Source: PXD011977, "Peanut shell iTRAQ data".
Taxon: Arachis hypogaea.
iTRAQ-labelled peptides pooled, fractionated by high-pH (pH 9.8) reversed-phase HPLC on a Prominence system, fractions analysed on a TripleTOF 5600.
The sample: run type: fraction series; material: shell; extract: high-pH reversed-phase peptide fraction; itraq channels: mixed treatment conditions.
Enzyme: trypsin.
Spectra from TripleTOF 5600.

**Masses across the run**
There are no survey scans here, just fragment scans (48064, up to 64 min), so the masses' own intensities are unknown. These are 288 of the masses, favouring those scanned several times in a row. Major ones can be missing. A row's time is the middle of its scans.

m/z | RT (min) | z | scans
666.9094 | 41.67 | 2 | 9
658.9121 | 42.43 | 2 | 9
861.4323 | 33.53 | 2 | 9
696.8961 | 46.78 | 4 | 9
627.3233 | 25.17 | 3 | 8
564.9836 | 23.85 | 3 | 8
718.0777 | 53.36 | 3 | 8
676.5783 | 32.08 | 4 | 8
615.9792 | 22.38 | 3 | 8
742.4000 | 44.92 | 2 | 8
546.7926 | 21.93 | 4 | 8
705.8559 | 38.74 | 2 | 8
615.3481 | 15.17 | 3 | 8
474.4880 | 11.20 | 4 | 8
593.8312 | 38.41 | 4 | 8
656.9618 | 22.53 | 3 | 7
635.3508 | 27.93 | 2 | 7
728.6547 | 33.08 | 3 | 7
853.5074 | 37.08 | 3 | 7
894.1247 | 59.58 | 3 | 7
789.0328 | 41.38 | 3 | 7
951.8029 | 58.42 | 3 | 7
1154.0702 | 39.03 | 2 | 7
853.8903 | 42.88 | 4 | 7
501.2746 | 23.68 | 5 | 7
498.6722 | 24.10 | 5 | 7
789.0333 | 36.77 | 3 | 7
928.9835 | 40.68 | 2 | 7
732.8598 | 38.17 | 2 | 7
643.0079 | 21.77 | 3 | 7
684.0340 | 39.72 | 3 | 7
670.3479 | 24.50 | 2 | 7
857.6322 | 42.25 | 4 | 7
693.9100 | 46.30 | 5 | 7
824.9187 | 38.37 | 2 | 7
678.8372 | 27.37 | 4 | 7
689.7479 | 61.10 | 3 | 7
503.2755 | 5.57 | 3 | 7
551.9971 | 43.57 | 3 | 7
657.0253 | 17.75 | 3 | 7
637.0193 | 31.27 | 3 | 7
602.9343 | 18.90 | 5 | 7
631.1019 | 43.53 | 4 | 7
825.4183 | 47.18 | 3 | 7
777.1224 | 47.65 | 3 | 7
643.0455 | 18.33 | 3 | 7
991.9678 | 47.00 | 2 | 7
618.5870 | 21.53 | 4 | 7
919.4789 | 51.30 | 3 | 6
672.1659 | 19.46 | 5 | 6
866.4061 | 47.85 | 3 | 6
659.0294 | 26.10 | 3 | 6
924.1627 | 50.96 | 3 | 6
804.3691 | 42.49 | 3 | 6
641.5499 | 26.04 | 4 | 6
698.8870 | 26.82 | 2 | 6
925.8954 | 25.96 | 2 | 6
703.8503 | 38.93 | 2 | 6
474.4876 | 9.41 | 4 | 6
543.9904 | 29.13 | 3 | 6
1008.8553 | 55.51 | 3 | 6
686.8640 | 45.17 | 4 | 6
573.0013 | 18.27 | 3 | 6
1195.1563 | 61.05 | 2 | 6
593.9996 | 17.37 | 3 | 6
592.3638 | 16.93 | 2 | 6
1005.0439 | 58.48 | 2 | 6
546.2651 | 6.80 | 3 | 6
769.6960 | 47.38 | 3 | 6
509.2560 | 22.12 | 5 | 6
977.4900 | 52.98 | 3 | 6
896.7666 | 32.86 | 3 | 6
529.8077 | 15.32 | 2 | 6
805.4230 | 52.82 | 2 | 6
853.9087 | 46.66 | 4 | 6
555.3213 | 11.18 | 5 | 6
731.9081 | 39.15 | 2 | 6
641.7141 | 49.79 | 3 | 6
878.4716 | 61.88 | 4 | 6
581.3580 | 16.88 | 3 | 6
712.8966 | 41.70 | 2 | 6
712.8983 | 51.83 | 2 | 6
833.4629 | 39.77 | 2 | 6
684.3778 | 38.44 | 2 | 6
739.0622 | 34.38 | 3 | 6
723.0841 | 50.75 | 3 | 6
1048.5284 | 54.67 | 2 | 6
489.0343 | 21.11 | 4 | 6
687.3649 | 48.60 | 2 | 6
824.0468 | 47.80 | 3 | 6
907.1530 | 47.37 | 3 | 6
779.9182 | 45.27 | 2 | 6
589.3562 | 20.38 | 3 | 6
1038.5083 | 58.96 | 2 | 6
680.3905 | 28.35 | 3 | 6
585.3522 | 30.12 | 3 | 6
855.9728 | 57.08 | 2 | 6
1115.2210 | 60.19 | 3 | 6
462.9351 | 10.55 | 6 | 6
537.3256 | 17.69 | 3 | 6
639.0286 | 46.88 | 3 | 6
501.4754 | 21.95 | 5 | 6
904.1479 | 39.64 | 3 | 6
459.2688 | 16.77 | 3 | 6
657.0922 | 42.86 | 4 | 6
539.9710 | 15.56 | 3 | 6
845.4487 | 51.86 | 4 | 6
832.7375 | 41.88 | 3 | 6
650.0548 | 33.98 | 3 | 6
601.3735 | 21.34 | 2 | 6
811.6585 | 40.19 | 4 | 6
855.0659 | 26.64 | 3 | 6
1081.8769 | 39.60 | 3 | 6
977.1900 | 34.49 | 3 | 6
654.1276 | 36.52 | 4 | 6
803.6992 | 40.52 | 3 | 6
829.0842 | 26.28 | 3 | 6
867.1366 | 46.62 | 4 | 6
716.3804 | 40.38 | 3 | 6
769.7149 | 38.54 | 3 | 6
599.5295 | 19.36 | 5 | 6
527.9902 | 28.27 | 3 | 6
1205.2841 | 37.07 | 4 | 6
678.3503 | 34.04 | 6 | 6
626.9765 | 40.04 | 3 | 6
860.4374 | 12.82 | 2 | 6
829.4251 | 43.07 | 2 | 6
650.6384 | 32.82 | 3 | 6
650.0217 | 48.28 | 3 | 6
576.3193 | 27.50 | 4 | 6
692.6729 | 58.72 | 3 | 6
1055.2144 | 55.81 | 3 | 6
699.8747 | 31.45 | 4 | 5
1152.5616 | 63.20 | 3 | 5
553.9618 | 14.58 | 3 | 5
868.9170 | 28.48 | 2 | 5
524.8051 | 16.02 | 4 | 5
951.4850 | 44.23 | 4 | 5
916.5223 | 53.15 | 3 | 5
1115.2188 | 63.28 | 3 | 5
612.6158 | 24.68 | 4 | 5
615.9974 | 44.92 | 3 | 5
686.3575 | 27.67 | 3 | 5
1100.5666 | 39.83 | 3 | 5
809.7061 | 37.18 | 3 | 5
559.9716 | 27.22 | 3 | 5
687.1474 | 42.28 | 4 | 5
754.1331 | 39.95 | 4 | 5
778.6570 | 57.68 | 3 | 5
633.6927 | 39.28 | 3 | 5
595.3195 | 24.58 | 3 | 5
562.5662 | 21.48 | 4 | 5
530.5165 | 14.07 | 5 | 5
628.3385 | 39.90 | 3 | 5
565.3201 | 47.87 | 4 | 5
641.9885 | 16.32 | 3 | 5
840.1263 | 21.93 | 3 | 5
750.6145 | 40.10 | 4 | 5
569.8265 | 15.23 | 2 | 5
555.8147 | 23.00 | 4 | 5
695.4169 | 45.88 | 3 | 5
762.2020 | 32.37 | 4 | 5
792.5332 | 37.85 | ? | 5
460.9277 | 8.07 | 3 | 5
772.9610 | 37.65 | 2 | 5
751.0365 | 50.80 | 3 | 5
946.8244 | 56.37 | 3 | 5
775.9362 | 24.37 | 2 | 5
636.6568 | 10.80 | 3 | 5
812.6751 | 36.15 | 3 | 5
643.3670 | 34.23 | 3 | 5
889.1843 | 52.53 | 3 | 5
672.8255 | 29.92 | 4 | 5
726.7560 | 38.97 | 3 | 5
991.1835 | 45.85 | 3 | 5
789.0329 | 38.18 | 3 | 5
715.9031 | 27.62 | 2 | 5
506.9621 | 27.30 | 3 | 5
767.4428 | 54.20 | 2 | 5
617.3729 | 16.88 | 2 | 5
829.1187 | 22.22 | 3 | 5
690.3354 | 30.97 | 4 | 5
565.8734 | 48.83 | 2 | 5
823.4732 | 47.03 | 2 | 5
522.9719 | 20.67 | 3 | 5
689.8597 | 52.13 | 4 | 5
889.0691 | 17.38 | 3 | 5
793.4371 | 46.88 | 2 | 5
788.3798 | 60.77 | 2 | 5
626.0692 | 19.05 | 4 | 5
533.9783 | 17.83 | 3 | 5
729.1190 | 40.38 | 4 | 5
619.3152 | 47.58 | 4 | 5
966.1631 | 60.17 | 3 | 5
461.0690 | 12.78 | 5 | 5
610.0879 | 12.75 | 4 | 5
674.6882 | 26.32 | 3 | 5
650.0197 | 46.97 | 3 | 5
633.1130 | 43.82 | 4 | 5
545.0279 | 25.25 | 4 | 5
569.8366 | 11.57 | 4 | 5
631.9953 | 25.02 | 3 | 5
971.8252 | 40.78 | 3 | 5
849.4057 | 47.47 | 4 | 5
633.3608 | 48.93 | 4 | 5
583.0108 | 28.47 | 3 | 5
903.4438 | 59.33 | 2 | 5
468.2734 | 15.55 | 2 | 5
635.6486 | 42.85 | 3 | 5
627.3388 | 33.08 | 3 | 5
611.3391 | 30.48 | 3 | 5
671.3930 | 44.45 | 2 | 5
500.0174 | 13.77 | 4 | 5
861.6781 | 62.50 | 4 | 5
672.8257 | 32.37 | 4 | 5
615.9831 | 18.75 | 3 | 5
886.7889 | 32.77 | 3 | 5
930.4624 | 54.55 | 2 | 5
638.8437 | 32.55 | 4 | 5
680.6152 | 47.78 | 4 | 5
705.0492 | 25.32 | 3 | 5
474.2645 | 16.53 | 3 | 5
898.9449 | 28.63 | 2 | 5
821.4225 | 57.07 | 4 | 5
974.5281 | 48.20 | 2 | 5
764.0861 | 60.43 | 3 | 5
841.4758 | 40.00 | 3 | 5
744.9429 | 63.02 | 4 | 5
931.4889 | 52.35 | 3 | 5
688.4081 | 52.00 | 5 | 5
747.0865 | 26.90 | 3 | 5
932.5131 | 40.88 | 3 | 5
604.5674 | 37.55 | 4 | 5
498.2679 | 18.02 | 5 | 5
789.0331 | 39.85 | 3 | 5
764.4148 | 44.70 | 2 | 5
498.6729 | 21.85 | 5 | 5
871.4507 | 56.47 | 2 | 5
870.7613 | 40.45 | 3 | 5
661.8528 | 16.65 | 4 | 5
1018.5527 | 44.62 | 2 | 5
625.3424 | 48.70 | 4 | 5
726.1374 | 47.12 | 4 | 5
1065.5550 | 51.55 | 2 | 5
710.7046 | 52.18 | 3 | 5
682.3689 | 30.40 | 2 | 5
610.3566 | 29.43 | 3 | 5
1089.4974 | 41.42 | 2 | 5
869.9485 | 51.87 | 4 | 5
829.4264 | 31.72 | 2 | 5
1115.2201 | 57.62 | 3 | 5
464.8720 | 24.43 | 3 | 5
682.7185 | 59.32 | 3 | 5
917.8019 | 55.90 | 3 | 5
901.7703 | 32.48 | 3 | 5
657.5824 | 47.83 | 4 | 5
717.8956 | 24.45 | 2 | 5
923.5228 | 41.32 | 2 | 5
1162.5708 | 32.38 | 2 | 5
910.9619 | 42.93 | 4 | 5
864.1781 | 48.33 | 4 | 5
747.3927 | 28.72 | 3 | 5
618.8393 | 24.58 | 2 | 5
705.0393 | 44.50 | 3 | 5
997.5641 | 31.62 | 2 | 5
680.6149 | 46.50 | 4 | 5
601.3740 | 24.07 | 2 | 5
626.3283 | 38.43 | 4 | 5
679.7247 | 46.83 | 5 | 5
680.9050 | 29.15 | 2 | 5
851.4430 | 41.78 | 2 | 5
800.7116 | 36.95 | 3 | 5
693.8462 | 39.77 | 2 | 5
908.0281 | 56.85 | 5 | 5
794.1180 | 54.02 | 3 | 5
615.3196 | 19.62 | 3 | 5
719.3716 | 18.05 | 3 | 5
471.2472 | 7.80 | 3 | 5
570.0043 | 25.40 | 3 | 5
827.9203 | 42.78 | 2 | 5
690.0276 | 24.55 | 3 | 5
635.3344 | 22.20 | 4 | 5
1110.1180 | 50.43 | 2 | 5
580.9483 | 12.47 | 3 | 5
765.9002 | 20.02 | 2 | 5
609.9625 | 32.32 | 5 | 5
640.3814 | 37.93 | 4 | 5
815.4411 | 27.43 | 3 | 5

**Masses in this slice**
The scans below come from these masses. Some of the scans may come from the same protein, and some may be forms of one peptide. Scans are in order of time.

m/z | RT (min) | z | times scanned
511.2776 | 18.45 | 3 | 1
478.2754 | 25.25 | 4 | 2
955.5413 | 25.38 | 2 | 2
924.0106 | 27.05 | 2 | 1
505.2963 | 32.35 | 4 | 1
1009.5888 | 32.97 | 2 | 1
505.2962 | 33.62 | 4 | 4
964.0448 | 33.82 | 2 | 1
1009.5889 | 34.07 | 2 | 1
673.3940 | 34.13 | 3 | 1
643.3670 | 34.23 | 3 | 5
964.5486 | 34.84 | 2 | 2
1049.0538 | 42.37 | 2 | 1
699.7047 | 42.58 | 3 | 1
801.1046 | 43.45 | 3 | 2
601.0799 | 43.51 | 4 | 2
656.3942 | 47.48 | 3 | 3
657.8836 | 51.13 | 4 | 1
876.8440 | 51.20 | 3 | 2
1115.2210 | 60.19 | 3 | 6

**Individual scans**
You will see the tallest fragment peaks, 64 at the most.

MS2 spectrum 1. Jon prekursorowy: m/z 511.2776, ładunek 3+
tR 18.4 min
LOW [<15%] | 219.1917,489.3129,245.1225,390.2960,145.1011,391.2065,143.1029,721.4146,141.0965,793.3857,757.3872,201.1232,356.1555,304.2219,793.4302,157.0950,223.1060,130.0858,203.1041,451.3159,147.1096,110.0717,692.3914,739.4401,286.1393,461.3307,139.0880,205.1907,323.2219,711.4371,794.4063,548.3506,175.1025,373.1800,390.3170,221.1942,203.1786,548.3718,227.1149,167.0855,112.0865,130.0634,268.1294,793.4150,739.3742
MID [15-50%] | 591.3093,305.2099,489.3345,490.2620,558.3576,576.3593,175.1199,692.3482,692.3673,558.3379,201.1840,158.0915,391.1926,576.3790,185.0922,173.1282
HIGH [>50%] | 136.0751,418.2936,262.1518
ID: (itraq8)-LASYTTTVESR, very strong, 99%
Assigned peaks: 175.1199 y1, 262.1518 y2, 391.1926 y3, 490.2620 y4, 591.3093 y5, 692.3482 y6, 793.4150 y7, 418.2936 b1, 489.3345 b2, 576.3593 b3, 739.4401 b4, 158.0915 y1-NH3, 245.1225 y2-NH3, 373.1800 y3-H2O, 558.3576 b3-H2O, 721.4146 b4-H2O, 390.2960 a1, 461.3307 a2, 548.3718 a3, 711.4371 a4, 173.1282 int. TV-CO, 185.0922 int. TT-H2O, 201.1232 int. TV, 203.1041 int. TT, 112.0865 immonium R-NH3, 136.0751 immonium Y, 305.2099 cleaved tag

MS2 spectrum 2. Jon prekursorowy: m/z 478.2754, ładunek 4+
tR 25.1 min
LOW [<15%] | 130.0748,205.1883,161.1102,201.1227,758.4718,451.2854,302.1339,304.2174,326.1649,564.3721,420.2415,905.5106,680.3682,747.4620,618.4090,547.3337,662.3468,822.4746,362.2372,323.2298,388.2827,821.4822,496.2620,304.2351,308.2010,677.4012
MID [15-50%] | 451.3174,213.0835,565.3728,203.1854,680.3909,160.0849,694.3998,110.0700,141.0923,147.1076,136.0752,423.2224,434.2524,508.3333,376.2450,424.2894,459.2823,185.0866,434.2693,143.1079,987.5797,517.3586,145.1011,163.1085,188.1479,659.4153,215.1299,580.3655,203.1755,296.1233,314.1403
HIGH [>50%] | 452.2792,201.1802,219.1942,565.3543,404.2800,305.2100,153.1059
ID: (itraq8)-FLEQTPPLN(deam)GGK(itraq8), very strong, 99%
Assigned peaks: 451.3174 y1, 508.3333 y2, 565.3543 y3, 680.3909 y4, 987.5797 y7, 452.2792 b1, 565.3728 b2, 694.3998 b3, 822.4746 b4, 905.5106 b5-H2O, 424.2894 a1, 423.2224 int. PPLN(deam), 305.2100 cleaved tag

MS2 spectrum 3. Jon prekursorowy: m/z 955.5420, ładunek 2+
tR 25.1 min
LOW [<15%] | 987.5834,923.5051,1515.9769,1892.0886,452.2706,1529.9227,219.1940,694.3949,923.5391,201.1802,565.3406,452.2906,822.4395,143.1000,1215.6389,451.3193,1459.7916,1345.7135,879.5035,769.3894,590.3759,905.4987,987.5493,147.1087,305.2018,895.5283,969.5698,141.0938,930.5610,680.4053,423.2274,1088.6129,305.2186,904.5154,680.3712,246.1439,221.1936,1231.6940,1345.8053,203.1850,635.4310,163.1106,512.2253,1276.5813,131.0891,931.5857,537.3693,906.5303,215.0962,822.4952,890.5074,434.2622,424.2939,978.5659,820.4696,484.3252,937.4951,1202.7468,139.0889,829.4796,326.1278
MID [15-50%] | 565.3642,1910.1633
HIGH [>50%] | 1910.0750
The same neutral mass as scan 2, in a different charge state and at about the same time. The peaks in common include scan 2's b1, b2, b3, y1 and y7.
ID: (itraq8)-FLEQTPPLN(deam)GGK(itraq8), strong, 90%
Assigned peaks: 451.3193 y1, 680.3712 y4, 890.5074 y6, 987.5834 y7, 1088.6129 y8, 452.2706 b1, 565.3642 b2, 694.3949 b3, 923.5051 b5, 1345.7135 b9, 1459.7916 b11, 905.4987 b5-H2O, 424.2939 a1, 537.3693 a2, 1910.0750 p

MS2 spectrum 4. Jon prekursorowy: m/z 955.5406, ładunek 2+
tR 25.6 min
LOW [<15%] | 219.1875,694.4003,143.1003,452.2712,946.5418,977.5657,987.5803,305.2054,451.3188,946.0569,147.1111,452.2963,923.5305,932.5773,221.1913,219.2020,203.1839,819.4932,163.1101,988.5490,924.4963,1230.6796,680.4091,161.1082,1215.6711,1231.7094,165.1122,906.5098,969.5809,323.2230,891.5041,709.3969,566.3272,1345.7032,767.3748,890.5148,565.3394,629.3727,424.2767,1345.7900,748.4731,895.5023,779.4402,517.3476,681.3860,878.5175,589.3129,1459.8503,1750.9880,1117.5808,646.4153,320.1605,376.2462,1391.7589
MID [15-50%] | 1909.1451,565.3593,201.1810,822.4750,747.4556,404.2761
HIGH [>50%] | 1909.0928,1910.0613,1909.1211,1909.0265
Same precursor as scan 3 and at about the same time. Shared peaks include scan 3's b1, b2, b3, y1, y6 and y7.
ID: (itraq8)-FLEQTPPLN(deam)GGK(itraq8), strong, 95%
Assigned peaks: 451.3188 y1, 890.5148 y6, 987.5803 y7, 1345.7032 y10, 452.2712 b1, 565.3593 b2, 694.4003 b3, 822.4750 b4, 923.5305 b5, 1230.6796 b8, 424.2767 a1, 946.5418 p-H2O++, 1910.0613 p

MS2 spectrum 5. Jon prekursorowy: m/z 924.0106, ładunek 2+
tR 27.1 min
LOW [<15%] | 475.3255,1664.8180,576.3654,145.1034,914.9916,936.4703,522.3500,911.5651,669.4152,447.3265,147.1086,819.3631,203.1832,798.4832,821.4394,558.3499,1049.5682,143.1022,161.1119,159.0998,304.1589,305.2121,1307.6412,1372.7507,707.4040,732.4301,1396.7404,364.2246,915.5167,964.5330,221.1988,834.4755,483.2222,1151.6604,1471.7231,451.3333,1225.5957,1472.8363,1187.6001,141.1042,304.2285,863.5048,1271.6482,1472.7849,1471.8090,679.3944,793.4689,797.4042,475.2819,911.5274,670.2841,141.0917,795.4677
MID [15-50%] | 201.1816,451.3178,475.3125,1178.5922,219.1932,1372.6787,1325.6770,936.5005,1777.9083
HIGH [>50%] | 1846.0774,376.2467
ID: (itraq8)-AVTMNDLEFAK(itraq8), very strong, 99%
Assigned peaks: 451.3178 y1, 522.3500 y2, 669.4152 y3, 911.5651 y5, 1271.6482 y8, 1372.6787 y9, 376.2467 b1, 475.3125 b2, 576.3654 b3, 707.4040 b4, 821.4394 b5, 936.4703 b6, 1049.5682 b7, 1178.5922 b8, 1325.6770 b9, 558.3499 b3-H2O, 1307.6412 b9-H2O, 447.3265 a2, 914.9916 p-H2O++, 915.5167 p-NH3++, 305.2121 cleaved tag

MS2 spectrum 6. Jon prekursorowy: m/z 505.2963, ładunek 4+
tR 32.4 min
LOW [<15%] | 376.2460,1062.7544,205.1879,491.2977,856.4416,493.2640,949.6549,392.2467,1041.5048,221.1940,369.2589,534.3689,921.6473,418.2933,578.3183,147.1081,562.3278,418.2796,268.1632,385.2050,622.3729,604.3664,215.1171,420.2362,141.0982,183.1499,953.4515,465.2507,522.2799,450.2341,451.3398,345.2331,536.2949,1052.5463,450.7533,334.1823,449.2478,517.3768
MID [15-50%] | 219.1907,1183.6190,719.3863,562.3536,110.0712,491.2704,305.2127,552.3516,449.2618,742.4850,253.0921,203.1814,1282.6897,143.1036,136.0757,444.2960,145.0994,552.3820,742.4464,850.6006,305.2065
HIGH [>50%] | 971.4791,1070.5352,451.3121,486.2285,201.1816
ID: (itraq8)-AN(deam)LDHDVIVALTK(itraq8), very strong, 99%
Assigned peaks: 451.3121 y1, 552.3516 y2, 418.2796 y5++, 376.2460 b1, 491.2704 b2, 604.3664 b3, 719.3863 b4, 856.4416 b5, 971.4791 b6, 486.2285 b6++, 1070.5352 b7, 1183.6190 b8, 1282.6897 b9, 953.4515 b6-H2O, 1052.5463 b7-H2O, 110.0712 immonium H, 305.2127 cleaved tag

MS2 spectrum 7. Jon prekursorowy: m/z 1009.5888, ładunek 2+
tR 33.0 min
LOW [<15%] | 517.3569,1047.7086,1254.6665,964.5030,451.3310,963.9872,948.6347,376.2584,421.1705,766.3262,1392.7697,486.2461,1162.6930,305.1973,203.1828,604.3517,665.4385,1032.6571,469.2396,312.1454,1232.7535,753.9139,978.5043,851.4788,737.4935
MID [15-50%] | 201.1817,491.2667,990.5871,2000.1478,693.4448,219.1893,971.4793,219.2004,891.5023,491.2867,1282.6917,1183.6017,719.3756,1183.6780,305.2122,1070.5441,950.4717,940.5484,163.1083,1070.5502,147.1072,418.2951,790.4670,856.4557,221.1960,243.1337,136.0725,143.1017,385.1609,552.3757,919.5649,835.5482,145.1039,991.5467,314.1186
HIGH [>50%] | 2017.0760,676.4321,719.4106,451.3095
Same neutral mass as scan 6, at another charge. Recurring here: that scan's b3, b4, b5, b6, b7, b9 and y1.
ID: (itraq8)-AN(deam)LDHDVIVALTK(itraq8), very strong, 98%
Assigned peaks: 451.3095 y1, 552.3757 y2, 665.4385 y3, 835.5482 y5, 948.6347 y6, 1047.7086 y7, 604.3517 b3, 719.3756 b4, 856.4557 b5, 971.4793 b6, 486.2461 b6++, 1070.5441 b7, 1282.6917 b9, 305.2122 cleaved tag

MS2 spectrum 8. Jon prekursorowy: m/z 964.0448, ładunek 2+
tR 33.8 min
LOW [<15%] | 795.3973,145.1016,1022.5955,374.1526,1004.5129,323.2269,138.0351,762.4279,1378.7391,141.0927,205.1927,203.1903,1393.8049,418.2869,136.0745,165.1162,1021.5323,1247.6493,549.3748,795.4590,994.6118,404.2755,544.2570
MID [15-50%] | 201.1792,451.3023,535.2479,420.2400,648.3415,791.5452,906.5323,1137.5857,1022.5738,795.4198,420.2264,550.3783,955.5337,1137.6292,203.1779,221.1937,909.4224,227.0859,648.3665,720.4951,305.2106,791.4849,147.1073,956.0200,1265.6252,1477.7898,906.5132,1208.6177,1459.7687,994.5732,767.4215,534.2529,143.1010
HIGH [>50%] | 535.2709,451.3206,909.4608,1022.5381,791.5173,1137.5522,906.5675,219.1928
ID: (itraq8)-DDLFNINAGIVK(itraq8), strong, 90%
Assigned peaks: 451.3206 y1, 550.3783 y2, 720.4951 y4, 791.5173 y5, 420.2400 b1, 535.2709 b2, 648.3415 b3, 795.4198 b4, 909.4608 b5, 1022.5381 b6, 1459.7687 b11-NH3, 767.4215 a4, 955.5337 p-NH3++, 305.2106 cleaved tag

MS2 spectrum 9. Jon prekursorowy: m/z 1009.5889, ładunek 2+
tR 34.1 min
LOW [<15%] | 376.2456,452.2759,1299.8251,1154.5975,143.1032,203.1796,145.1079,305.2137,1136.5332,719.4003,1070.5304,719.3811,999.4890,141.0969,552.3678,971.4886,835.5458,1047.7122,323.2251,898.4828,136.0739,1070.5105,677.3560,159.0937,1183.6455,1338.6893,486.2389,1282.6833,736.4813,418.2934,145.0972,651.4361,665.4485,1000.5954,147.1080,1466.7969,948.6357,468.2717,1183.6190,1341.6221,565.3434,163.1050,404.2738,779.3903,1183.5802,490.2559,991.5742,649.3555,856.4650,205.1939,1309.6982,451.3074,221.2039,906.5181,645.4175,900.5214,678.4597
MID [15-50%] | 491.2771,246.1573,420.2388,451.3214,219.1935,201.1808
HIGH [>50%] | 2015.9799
Same precursor as scan 7. The peaks in common include that scan's b7, b9, y1, y2, y3, y5, y6 and y7.
ID: (itraq8)-AN(deam)LDHDVIVALTK(itraq8), very strong, 99%
Assigned peaks: 451.3214 y1, 552.3678 y2, 665.4485 y3, 736.4813 y4, 835.5458 y5, 948.6357 y6, 1047.7122 y7, 376.2456 b1, 491.2771 b2, 719.3811 b4, 971.4886 b6, 486.2389 b6++, 1070.5304 b7, 1183.6190 b8, 1282.6833 b9, 677.3560 b10++, 1466.7969 b11, 1000.5954 p-H2O++

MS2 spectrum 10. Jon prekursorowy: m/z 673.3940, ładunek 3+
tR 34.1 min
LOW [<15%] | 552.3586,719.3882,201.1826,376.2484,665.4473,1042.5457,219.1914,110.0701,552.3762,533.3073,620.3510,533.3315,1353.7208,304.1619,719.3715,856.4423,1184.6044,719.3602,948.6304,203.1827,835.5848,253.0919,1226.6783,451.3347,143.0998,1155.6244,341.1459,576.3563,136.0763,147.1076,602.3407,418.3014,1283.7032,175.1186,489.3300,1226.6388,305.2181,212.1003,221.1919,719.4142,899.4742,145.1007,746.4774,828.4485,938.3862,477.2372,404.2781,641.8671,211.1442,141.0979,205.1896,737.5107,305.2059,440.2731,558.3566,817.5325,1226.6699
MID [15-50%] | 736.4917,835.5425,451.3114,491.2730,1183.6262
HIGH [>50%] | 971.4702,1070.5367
Same neutral mass as scan 7, in a different charge state. Shared peaks include scan 7's b4, b5, b6, b7, y1, y3, y5 and y6.
ID: (itraq8)-AN(deam)LDHDVIVALTK(itraq8), very strong, 99%
Assigned peaks: 451.3114 y1, 552.3586 y2, 665.4473 y3, 736.4917 y4, 835.5425 y5, 948.6304 y6, 376.2484 b1, 491.2730 b2, 719.3882 b4, 856.4423 b5, 971.4702 b6, 1070.5367 b7, 1183.6262 b8, 1353.7208 b10, 817.5325 y5-H2O, 477.2372 b6-H2O++, 576.3563 a3, 828.4485 a5, 1042.5457 a7, 1155.6244 a8, 253.0919 int. DH, 110.0701 immonium H

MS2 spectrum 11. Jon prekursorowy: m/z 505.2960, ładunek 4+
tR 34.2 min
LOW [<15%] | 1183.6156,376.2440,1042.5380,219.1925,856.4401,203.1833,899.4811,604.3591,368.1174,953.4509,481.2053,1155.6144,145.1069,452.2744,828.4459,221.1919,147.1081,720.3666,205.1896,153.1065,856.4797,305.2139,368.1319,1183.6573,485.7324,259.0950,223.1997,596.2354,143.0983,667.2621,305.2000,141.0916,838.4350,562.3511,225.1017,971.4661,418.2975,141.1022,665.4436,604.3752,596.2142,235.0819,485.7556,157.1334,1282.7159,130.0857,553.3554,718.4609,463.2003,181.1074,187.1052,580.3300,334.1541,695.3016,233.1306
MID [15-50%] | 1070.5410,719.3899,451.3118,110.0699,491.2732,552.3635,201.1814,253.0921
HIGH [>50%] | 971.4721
The same precursor as scan 6, but 2 min later. Shared peaks include that scan's b4, b5, b6, b7, b8, b9, y1 and y2.
ID: (itraq8)-AN(deam)LDHDVIVALTK(itraq8), very strong, 99%
Assigned peaks: 451.3118 y1, 552.3635 y2, 665.4436 y3, 376.2440 b1, 491.2732 b2, 604.3591 b3, 719.3899 b4, 856.4401 b5, 971.4721 b6, 1070.5410 b7, 1183.6156 b8, 1282.7159 b9, 718.4609 y4-H2O, 838.4350 b5-H2O, 953.4509 b6-H2O, 828.4459 a5, 1042.5380 a7, 253.0921 int. DH, 368.1174 int. DHD, 481.2053 int. N(deam)LDH, 110.0699 immonium H

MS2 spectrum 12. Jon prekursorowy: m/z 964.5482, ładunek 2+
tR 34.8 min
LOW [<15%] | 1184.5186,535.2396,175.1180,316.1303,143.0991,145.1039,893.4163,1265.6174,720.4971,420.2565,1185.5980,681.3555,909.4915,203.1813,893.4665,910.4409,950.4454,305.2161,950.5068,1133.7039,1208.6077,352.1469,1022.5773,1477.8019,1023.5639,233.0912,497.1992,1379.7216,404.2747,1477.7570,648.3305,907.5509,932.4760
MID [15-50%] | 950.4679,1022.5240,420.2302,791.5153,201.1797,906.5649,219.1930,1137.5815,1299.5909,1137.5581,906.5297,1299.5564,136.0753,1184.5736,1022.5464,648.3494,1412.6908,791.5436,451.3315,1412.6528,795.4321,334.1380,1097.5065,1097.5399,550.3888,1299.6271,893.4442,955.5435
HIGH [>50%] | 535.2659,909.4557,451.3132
Relative to scan 8, the neutral mass is about 1.01 Da heavier. The peaks in common include scan 8's b3, b4, b5, b6, y1, y2, y4 and y5.
ID: (itraq8)-DDLFNIN(deam)AGIVK(itraq8), very strong, 99%
Assigned peaks: 451.3132 y1, 550.3888 y2, 720.4971 y4, 791.5153 y5, 906.5649 y6, 1133.7039 y8, 535.2659 b2, 648.3494 b3, 795.4321 b4, 909.4557 b5, 1022.5464 b6, 1137.5815 b7, 1208.6077 b8, 1265.6174 b9, 1477.8019 b11, 955.5435 p-H2O++

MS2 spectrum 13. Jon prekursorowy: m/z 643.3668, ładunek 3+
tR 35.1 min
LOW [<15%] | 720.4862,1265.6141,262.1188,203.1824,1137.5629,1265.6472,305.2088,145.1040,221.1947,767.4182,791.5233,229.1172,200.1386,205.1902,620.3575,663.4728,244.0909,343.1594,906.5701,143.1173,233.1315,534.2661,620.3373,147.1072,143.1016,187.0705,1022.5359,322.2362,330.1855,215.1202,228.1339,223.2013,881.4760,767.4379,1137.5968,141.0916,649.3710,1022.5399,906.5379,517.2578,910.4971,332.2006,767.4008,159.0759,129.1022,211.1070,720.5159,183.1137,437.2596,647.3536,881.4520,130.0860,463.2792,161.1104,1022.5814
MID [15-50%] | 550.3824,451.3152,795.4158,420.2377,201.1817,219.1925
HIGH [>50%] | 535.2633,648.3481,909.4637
Same neutral mass as scan 12, in a different charge state and at about the same time. The peaks in common include scan 12's b5, b6, b7, b9, y1, y2, y4 and y5.
ID: (itraq8)-DDLFNIN(deam)AGIVK(itraq8), very strong, 99%
Assigned peaks: 451.3152 y1, 550.3824 y2, 663.4728 y3, 720.4862 y4, 791.5233 y5, 906.5379 y6, 420.2377 b1, 535.2633 b2, 648.3481 b3, 795.4158 b4, 909.4637 b5, 1022.5399 b6, 1137.5629 b7, 1265.6141 b9, 517.2578 b2-H2O, 620.3575 a3, 767.4182 a4, 159.0759 int. N(deam)A-CO, 187.0705 int. N(deam)A, 200.1386 int. NI-CO, 228.1339 int. NI, 229.1172 int. DL, 244.0909 int. N(deam)AG, 262.1188 int. FN, 343.1594 int. NIN(deam), 305.2088 cleaved tag

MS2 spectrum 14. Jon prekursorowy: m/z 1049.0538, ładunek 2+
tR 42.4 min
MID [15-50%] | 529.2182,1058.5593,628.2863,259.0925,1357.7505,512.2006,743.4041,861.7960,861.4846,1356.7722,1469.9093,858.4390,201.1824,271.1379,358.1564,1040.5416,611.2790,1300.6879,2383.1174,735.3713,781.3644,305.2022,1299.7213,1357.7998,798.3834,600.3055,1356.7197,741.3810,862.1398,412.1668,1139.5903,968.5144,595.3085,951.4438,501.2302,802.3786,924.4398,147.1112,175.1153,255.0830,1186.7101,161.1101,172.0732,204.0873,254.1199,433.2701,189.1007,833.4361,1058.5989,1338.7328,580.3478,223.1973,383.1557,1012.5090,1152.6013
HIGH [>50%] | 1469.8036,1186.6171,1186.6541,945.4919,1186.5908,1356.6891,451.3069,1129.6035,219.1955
ID: NGVEEVLGLGALSDYEK(itraq8), very strong, 99%
Assigned peaks: 451.3069 y1, 580.3478 y2, 743.4041 y3, 858.4390 y4, 945.4919 y5, 1058.5593 y6, 1129.6035 y7, 1186.6171 y8, 1299.7213 y9, 1356.7197 y10, 1469.8036 y11, 172.0732 b2, 271.1379 b3, 529.2182 b5, 628.2863 b6, 741.3810 b7, 798.3834 b8, 968.5144 b10, 1152.6013 b12, 1338.7328 y10-H2O, 383.1557 b4-NH3, 512.2006 b5-NH3, 611.2790 b6-NH3, 781.3644 b8-NH3, 501.2302 a5, 1040.5416 p-NH3++, 358.1564 int. VEE

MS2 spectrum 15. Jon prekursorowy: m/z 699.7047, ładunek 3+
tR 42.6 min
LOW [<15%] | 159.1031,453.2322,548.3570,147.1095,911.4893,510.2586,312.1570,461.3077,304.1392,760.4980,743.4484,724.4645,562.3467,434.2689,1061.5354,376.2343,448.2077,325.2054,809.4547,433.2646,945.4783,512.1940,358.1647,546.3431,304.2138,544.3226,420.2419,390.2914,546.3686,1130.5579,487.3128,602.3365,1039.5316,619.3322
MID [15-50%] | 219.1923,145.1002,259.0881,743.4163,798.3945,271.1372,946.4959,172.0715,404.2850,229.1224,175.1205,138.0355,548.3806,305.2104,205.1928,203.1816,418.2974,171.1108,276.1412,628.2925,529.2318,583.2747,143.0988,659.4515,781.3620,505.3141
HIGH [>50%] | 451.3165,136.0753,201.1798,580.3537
Same neutral mass as scan 14, in a different charge state and at about the same time. Recurring here: scan 14's b2, b3, b6, b8, y1, y2, y3 and y5.
ID: NGVEEVLGLGALSDYEK(itraq8), very strong, 99%
Assigned peaks: 451.3165 y1, 580.3537 y2, 743.4163 y3, 945.4783 y5, 172.0715 b2, 271.1372 b3, 529.2318 b5, 628.2925 b6, 798.3945 b8, 911.4893 b9, 1039.5316 b11, 562.3467 y2-H2O, 512.1940 b5-NH3, 781.3620 b8-NH3, 136.0753 immonium Y, 305.2104 cleaved tag

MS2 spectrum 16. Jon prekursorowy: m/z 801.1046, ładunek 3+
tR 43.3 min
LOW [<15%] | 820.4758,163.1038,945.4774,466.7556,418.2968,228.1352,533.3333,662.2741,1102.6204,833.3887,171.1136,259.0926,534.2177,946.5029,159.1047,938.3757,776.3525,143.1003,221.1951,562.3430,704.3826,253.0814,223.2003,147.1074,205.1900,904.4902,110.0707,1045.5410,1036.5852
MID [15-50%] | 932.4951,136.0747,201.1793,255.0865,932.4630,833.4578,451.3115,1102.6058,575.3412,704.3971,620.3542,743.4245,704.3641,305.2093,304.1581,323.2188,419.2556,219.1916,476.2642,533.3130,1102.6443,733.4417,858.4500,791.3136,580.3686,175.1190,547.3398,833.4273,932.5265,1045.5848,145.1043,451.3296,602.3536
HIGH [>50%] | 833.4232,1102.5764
Compared with scan 14, this peptide measures about 304.20 Da heavier. The peaks in common include that scan's y1, y4 and y5. Shifted by that mass: scan 14's b3 to 575.3412, b5 to 833.4273, b6 to 932.4951, b7 to 1045.5848, b8 to 1102.6058.
ID: (itraq8)-NGVEEVLGLGALSDYEK(itraq8), very strong, 99%
Assigned peaks: 451.3115 y1, 580.3686 y2, 743.4245 y3, 858.4500 y4, 945.4774 y5, 419.2556 b1, 575.3412 b3, 704.3826 b4, 833.4273 b5, 932.4951 b6, 1045.5848 b7, 1102.6058 b8, 562.3430 y2-H2O, 547.3398 a3, 228.1352 int. GLG, 136.0747 immonium Y, 305.2093 cleaved tag

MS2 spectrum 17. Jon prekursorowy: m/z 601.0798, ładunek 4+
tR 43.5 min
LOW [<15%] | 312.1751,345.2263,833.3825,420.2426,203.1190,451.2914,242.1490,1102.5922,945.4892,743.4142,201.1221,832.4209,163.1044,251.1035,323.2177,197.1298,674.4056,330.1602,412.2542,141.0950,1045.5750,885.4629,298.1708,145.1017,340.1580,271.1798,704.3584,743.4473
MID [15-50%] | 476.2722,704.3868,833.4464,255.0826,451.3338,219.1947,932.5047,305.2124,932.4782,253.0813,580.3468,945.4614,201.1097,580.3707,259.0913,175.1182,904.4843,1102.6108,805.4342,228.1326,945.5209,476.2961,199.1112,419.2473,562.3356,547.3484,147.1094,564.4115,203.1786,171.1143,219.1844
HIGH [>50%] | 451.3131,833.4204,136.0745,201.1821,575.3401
Same neutral mass as scan 16, in a different charge state and at about the same time. Recurring here: that scan's b5, b6, b7, b8, y1, y2, y3 and y5.
ID: (itraq8)-NGVEEVLGLGALSDYEK(itraq8), very strong, 99%
Assigned peaks: 451.3131 y1, 580.3707 y2, 743.4142 y3, 945.4892 y5, 419.2473 b1, 476.2722 b2, 575.3401 b3, 704.3868 b4, 833.4204 b5, 932.5047 b6, 1045.5750 b7, 1102.6108 b8, 562.3356 y2-H2O, 547.3484 a3, 805.4342 a5, 228.1326 int. GLG, 242.1490 int. LGA, 136.0745 immonium Y, 305.2124 cleaved tag

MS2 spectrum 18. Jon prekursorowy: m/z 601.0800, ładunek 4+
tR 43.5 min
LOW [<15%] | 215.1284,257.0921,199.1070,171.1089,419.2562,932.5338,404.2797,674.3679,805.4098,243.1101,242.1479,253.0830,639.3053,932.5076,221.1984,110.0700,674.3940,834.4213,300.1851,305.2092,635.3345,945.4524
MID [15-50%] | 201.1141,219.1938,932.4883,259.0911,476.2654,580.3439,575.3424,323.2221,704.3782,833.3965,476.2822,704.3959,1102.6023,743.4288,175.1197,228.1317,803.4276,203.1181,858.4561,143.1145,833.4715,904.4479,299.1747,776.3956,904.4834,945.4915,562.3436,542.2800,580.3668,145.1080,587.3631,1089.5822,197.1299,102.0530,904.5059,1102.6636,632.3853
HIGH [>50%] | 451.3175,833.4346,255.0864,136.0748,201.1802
The same precursor as scan 17 and at about the same time. The peaks in common include that scan's b4, b5, b6, b8, y1, y2, y3 and y5.
ID: (itraq8)-NGVEEVLGLGALSDYEK(itraq8), very strong, 99%
Assigned peaks: 451.3175 y1, 580.3668 y2, 743.4288 y3, 858.4561 y4, 945.4915 y5, 419.2562 b1, 476.2822 b2, 575.3424 b3, 704.3959 b4, 833.4346 b5, 932.5076 b6, 1102.6023 b8, 562.3436 y2-H2O, 904.5059 a6, 299.1747 int. GLGA, 136.0748 immonium Y

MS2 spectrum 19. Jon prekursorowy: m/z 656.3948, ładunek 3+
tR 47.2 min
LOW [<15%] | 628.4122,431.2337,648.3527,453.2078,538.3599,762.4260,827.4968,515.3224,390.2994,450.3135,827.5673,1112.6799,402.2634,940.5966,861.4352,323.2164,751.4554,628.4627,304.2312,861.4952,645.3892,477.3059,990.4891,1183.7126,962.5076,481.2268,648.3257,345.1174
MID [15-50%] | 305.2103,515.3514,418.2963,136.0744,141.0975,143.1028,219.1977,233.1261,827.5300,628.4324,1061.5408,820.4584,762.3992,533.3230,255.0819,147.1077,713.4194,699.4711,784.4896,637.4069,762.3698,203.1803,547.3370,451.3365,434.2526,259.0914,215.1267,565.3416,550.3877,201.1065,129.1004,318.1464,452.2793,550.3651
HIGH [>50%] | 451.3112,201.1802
ID: (itraq8)-PLLAQLGDAFSVK(itraq8), very strong, 99%
Assigned peaks: 451.3112 y1, 550.3877 y2, 637.4069 y3, 784.4896 y4, 402.2634 b1, 515.3514 b2, 628.4324 b3, 699.4711 b4, 827.5300 b5, 940.5966 b6, 1112.6799 b8, 1183.7126 b9, 305.2103 cleaved tag

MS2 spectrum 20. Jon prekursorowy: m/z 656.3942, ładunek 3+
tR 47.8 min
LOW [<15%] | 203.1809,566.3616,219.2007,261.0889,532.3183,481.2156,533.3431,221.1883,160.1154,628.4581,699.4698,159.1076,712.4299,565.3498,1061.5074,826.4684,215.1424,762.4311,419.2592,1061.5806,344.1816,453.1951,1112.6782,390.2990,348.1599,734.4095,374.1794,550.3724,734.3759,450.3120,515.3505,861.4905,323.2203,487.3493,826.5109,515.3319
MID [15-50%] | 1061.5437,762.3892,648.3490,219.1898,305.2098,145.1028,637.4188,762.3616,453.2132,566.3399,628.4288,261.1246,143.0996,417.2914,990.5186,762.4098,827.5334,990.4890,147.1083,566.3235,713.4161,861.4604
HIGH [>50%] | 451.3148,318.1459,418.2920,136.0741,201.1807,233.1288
Same precursor as scan 19. Recurring here: scan 19's b2, b3, b4, b5, b8, y1 and y3.
ID: (itraq8)-PLLAQLGDAFSVK(itraq8), very strong, 99%
Assigned peaks: 451.3148 y1, 637.4188 y3, 515.3505 b2, 628.4288 b3, 699.4698 b4, 827.5334 b5, 1112.6782 b8, 419.2592 y5-H2O++, 487.3493 a2

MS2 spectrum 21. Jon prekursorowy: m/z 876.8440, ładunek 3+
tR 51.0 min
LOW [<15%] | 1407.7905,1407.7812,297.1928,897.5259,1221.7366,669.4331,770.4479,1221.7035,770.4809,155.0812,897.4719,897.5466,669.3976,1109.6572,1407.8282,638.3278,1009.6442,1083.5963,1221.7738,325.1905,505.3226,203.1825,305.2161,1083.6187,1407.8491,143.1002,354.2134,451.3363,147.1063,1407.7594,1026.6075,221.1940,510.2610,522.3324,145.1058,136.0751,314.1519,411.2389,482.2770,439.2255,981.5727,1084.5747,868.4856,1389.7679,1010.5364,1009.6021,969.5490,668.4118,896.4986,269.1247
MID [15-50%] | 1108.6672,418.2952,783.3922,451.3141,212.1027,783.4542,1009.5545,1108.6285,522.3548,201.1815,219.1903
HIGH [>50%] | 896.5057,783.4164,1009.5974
ID: (itraq8)-LSYDLIVLPGGLGGAQTFAK(itraq8), very strong, 99%
Assigned peaks: 451.3141 y1, 522.3548 y2, 669.4331 y3, 770.4809 y4, 969.5490 y6, 1026.6075 y7, 1083.6187 y8, 1407.7905 y12, 418.2952 b1, 505.3226 b2, 783.4164 b4, 896.5057 b5, 1009.5974 b6, 1108.6672 b7, 1221.7366 b8, 1009.5545 y7-NH3, 1389.7679 y12-H2O, 155.0812 int. PG, 212.1027 int. PGG, 136.0751 immonium Y

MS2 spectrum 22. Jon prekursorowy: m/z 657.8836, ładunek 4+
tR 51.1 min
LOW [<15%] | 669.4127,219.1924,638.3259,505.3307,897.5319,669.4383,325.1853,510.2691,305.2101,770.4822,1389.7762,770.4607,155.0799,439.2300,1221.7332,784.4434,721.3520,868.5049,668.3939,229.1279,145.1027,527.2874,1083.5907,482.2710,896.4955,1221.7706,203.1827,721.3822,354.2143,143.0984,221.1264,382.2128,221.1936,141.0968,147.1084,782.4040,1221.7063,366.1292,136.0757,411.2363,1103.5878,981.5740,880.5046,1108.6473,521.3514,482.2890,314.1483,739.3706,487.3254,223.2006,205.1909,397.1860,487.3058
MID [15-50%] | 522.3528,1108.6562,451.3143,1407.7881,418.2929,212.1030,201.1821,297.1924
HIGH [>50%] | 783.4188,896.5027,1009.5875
The same neutral mass as scan 21, in a different charge state and at about the same time. The peaks in common include scan 21's b4, b5, b6, b7, b8, y1, y2 and y12.
ID: (itraq8)-LSYDLIVLPGGLGGAQTFAK(itraq8), very strong, 99%
Assigned peaks: 451.3143 y1, 522.3528 y2, 669.4127 y3, 770.4607 y4, 1083.5907 y8, 1407.7881 y12, 418.2929 b1, 505.3307 b2, 668.3939 b3, 783.4188 b4, 896.5027 b5, 1009.5875 b6, 1108.6562 b7, 1221.7332 b8, 880.5046 y5-H2O, 1389.7762 y12-H2O, 487.3254 b2-H2O, 868.5049 a5, 155.0799 int. PG, 212.1030 int. PGG, 325.1853 int. LPGG, 366.1292 int. SYD, 439.2300 int. PGGLGG, 136.0757 immonium Y, 305.2101 cleaved tag

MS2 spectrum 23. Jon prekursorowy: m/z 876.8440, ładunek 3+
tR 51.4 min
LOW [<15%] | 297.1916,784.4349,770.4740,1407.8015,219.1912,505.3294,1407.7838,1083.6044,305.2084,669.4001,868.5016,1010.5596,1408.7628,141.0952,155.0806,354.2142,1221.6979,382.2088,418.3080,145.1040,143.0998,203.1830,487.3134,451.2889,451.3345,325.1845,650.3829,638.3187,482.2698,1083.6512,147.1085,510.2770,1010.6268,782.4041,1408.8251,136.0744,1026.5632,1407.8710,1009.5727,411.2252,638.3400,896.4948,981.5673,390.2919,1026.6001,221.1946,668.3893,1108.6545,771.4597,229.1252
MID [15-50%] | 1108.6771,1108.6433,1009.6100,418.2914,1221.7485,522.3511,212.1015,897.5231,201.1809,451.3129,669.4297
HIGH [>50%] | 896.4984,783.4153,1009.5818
The same precursor as scan 21 and at about the same time. Recurring here: scan 21's b8, y1, y2, y3, y4, y7, y8 and y12.
ID: (itraq8)-LSYDLIVLPGGLGGAQTFAK(itraq8), very strong, 99%
Assigned peaks: 451.3129 y1, 522.3511 y2, 669.4297 y3, 770.4740 y4, 1026.6001 y7, 1083.6044 y8, 1407.7838 y12, 418.2914 b1, 505.3294 b2, 668.3893 b3, 783.4153 b4, 896.4984 b5, 1009.5818 b6, 1108.6545 b7, 1221.7485 b8, 1009.5727 y7-NH3, 487.3134 b2-H2O, 650.3829 b3-H2O, 868.5016 a5, 155.0806 int. PG, 212.1015 int. PGG, 325.1845 int. LPGG, 382.2088 int. PGGLG, 136.0744 immonium Y

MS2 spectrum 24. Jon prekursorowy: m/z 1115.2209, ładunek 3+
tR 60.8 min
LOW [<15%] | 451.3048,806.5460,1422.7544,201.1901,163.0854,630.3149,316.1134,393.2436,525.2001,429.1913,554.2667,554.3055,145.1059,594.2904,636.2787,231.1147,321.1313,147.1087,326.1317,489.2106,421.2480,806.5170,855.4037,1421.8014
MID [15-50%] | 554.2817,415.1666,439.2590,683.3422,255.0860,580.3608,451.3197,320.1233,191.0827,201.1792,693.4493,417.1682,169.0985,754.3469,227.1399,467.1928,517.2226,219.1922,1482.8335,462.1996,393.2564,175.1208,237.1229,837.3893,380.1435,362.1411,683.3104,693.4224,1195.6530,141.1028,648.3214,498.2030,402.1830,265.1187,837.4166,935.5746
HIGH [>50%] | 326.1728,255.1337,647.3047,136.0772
ID: unassigned

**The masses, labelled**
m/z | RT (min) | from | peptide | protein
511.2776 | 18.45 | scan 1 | (itraq8)-LASYTTTVESR | DJ-1/PfpI domain-containing protein (A0A445CI93)
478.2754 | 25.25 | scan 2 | (itraq8)-FLEQTPPLN(deam)GGK(itraq8) | Xylulose kinase (A0A445C8W8)
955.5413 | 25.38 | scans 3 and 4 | (itraq8)-FLEQTPPLN(deam)GGK(itraq8) | Xylulose kinase (A0A445C8W8)
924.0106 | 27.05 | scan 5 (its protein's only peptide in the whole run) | (itraq8)-AVTMNDLEFAK(itraq8) | C2H2-type domain-containing protein (A0A445C8I5) (rests on one peptide)
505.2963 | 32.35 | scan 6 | (itraq8)-AN(deam)LDHDVIVALTK(itraq8) | Malate dehydrogenase (A0A445A3S6)
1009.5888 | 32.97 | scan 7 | (itraq8)-AN(deam)LDHDVIVALTK(itraq8) | Malate dehydrogenase (A0A445A3S6)
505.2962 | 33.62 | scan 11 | (itraq8)-AN(deam)LDHDVIVALTK(itraq8) | Malate dehydrogenase (A0A445A3S6)
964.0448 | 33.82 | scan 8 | (itraq8)-DDLFNINAGIVK(itraq8) | Malate dehydrogenase (A0A445A3S6)
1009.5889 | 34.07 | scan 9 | (itraq8)-AN(deam)LDHDVIVALTK(itraq8) | Malate dehydrogenase (A0A445A3S6)
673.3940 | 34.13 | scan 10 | (itraq8)-AN(deam)LDHDVIVALTK(itraq8) | Malate dehydrogenase (A0A445A3S6)
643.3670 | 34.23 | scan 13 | (itraq8)-DDLFNIN(deam)AGIVK(itraq8) | Malate dehydrogenase (A0A445A3S6)
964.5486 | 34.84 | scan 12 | (itraq8)-DDLFNIN(deam)AGIVK(itraq8) | Malate dehydrogenase (A0A445A3S6)
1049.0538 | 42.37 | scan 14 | NGVEEVLGLGALSDYEK(itraq8) | Malate dehydrogenase (A0A445A3S6)
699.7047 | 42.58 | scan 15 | NGVEEVLGLGALSDYEK(itraq8) | Malate dehydrogenase (A0A445A3S6)
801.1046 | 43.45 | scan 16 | (itraq8)-NGVEEVLGLGALSDYEK(itraq8) | Malate dehydrogenase (A0A445A3S6)
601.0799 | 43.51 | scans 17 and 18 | (itraq8)-NGVEEVLGLGALSDYEK(itraq8) | Malate dehydrogenase (A0A445A3S6)
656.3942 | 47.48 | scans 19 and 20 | (itraq8)-PLLAQLGDAFSVK(itraq8) | Xylulose kinase (A0A445C8W8)
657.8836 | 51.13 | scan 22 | (itraq8)-LSYDLIVLPGGLGGAQTFAK(itraq8) | DJ-1/PfpI domain-containing protein (A0A445CI93)
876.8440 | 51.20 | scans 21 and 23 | (itraq8)-LSYDLIVLPGGLGGAQTFAK(itraq8) | DJ-1/PfpI domain-containing protein (A0A445CI93)
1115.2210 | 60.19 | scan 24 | no label | -

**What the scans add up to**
- Scans 1, 21, 22 and 23: 2 peptides of DJ-1/PfpI domain-containing protein (Ahy_A07g037274, A0A445CI93). These scans cover residues 173-183 and 309-328 of its 431 residues.
- Scans 2, 3, 4, 19 and 20: 2 peptides of Xylulose kinase (Ahy_A07g033302, A0A445C8W8). These scans cover residues 124-136 and 366-377 of its 559 residues.
- Scans 6, 7, 8, 9, 10, 11, 12, 13, 14, 15, 16, 17 and 18: 3 peptides of Malate dehydrogenase (Ahy_B03g066347, A0A445A3S6). These scans cover residues 120-131, 225-237 and 306-322 of its 345 residues.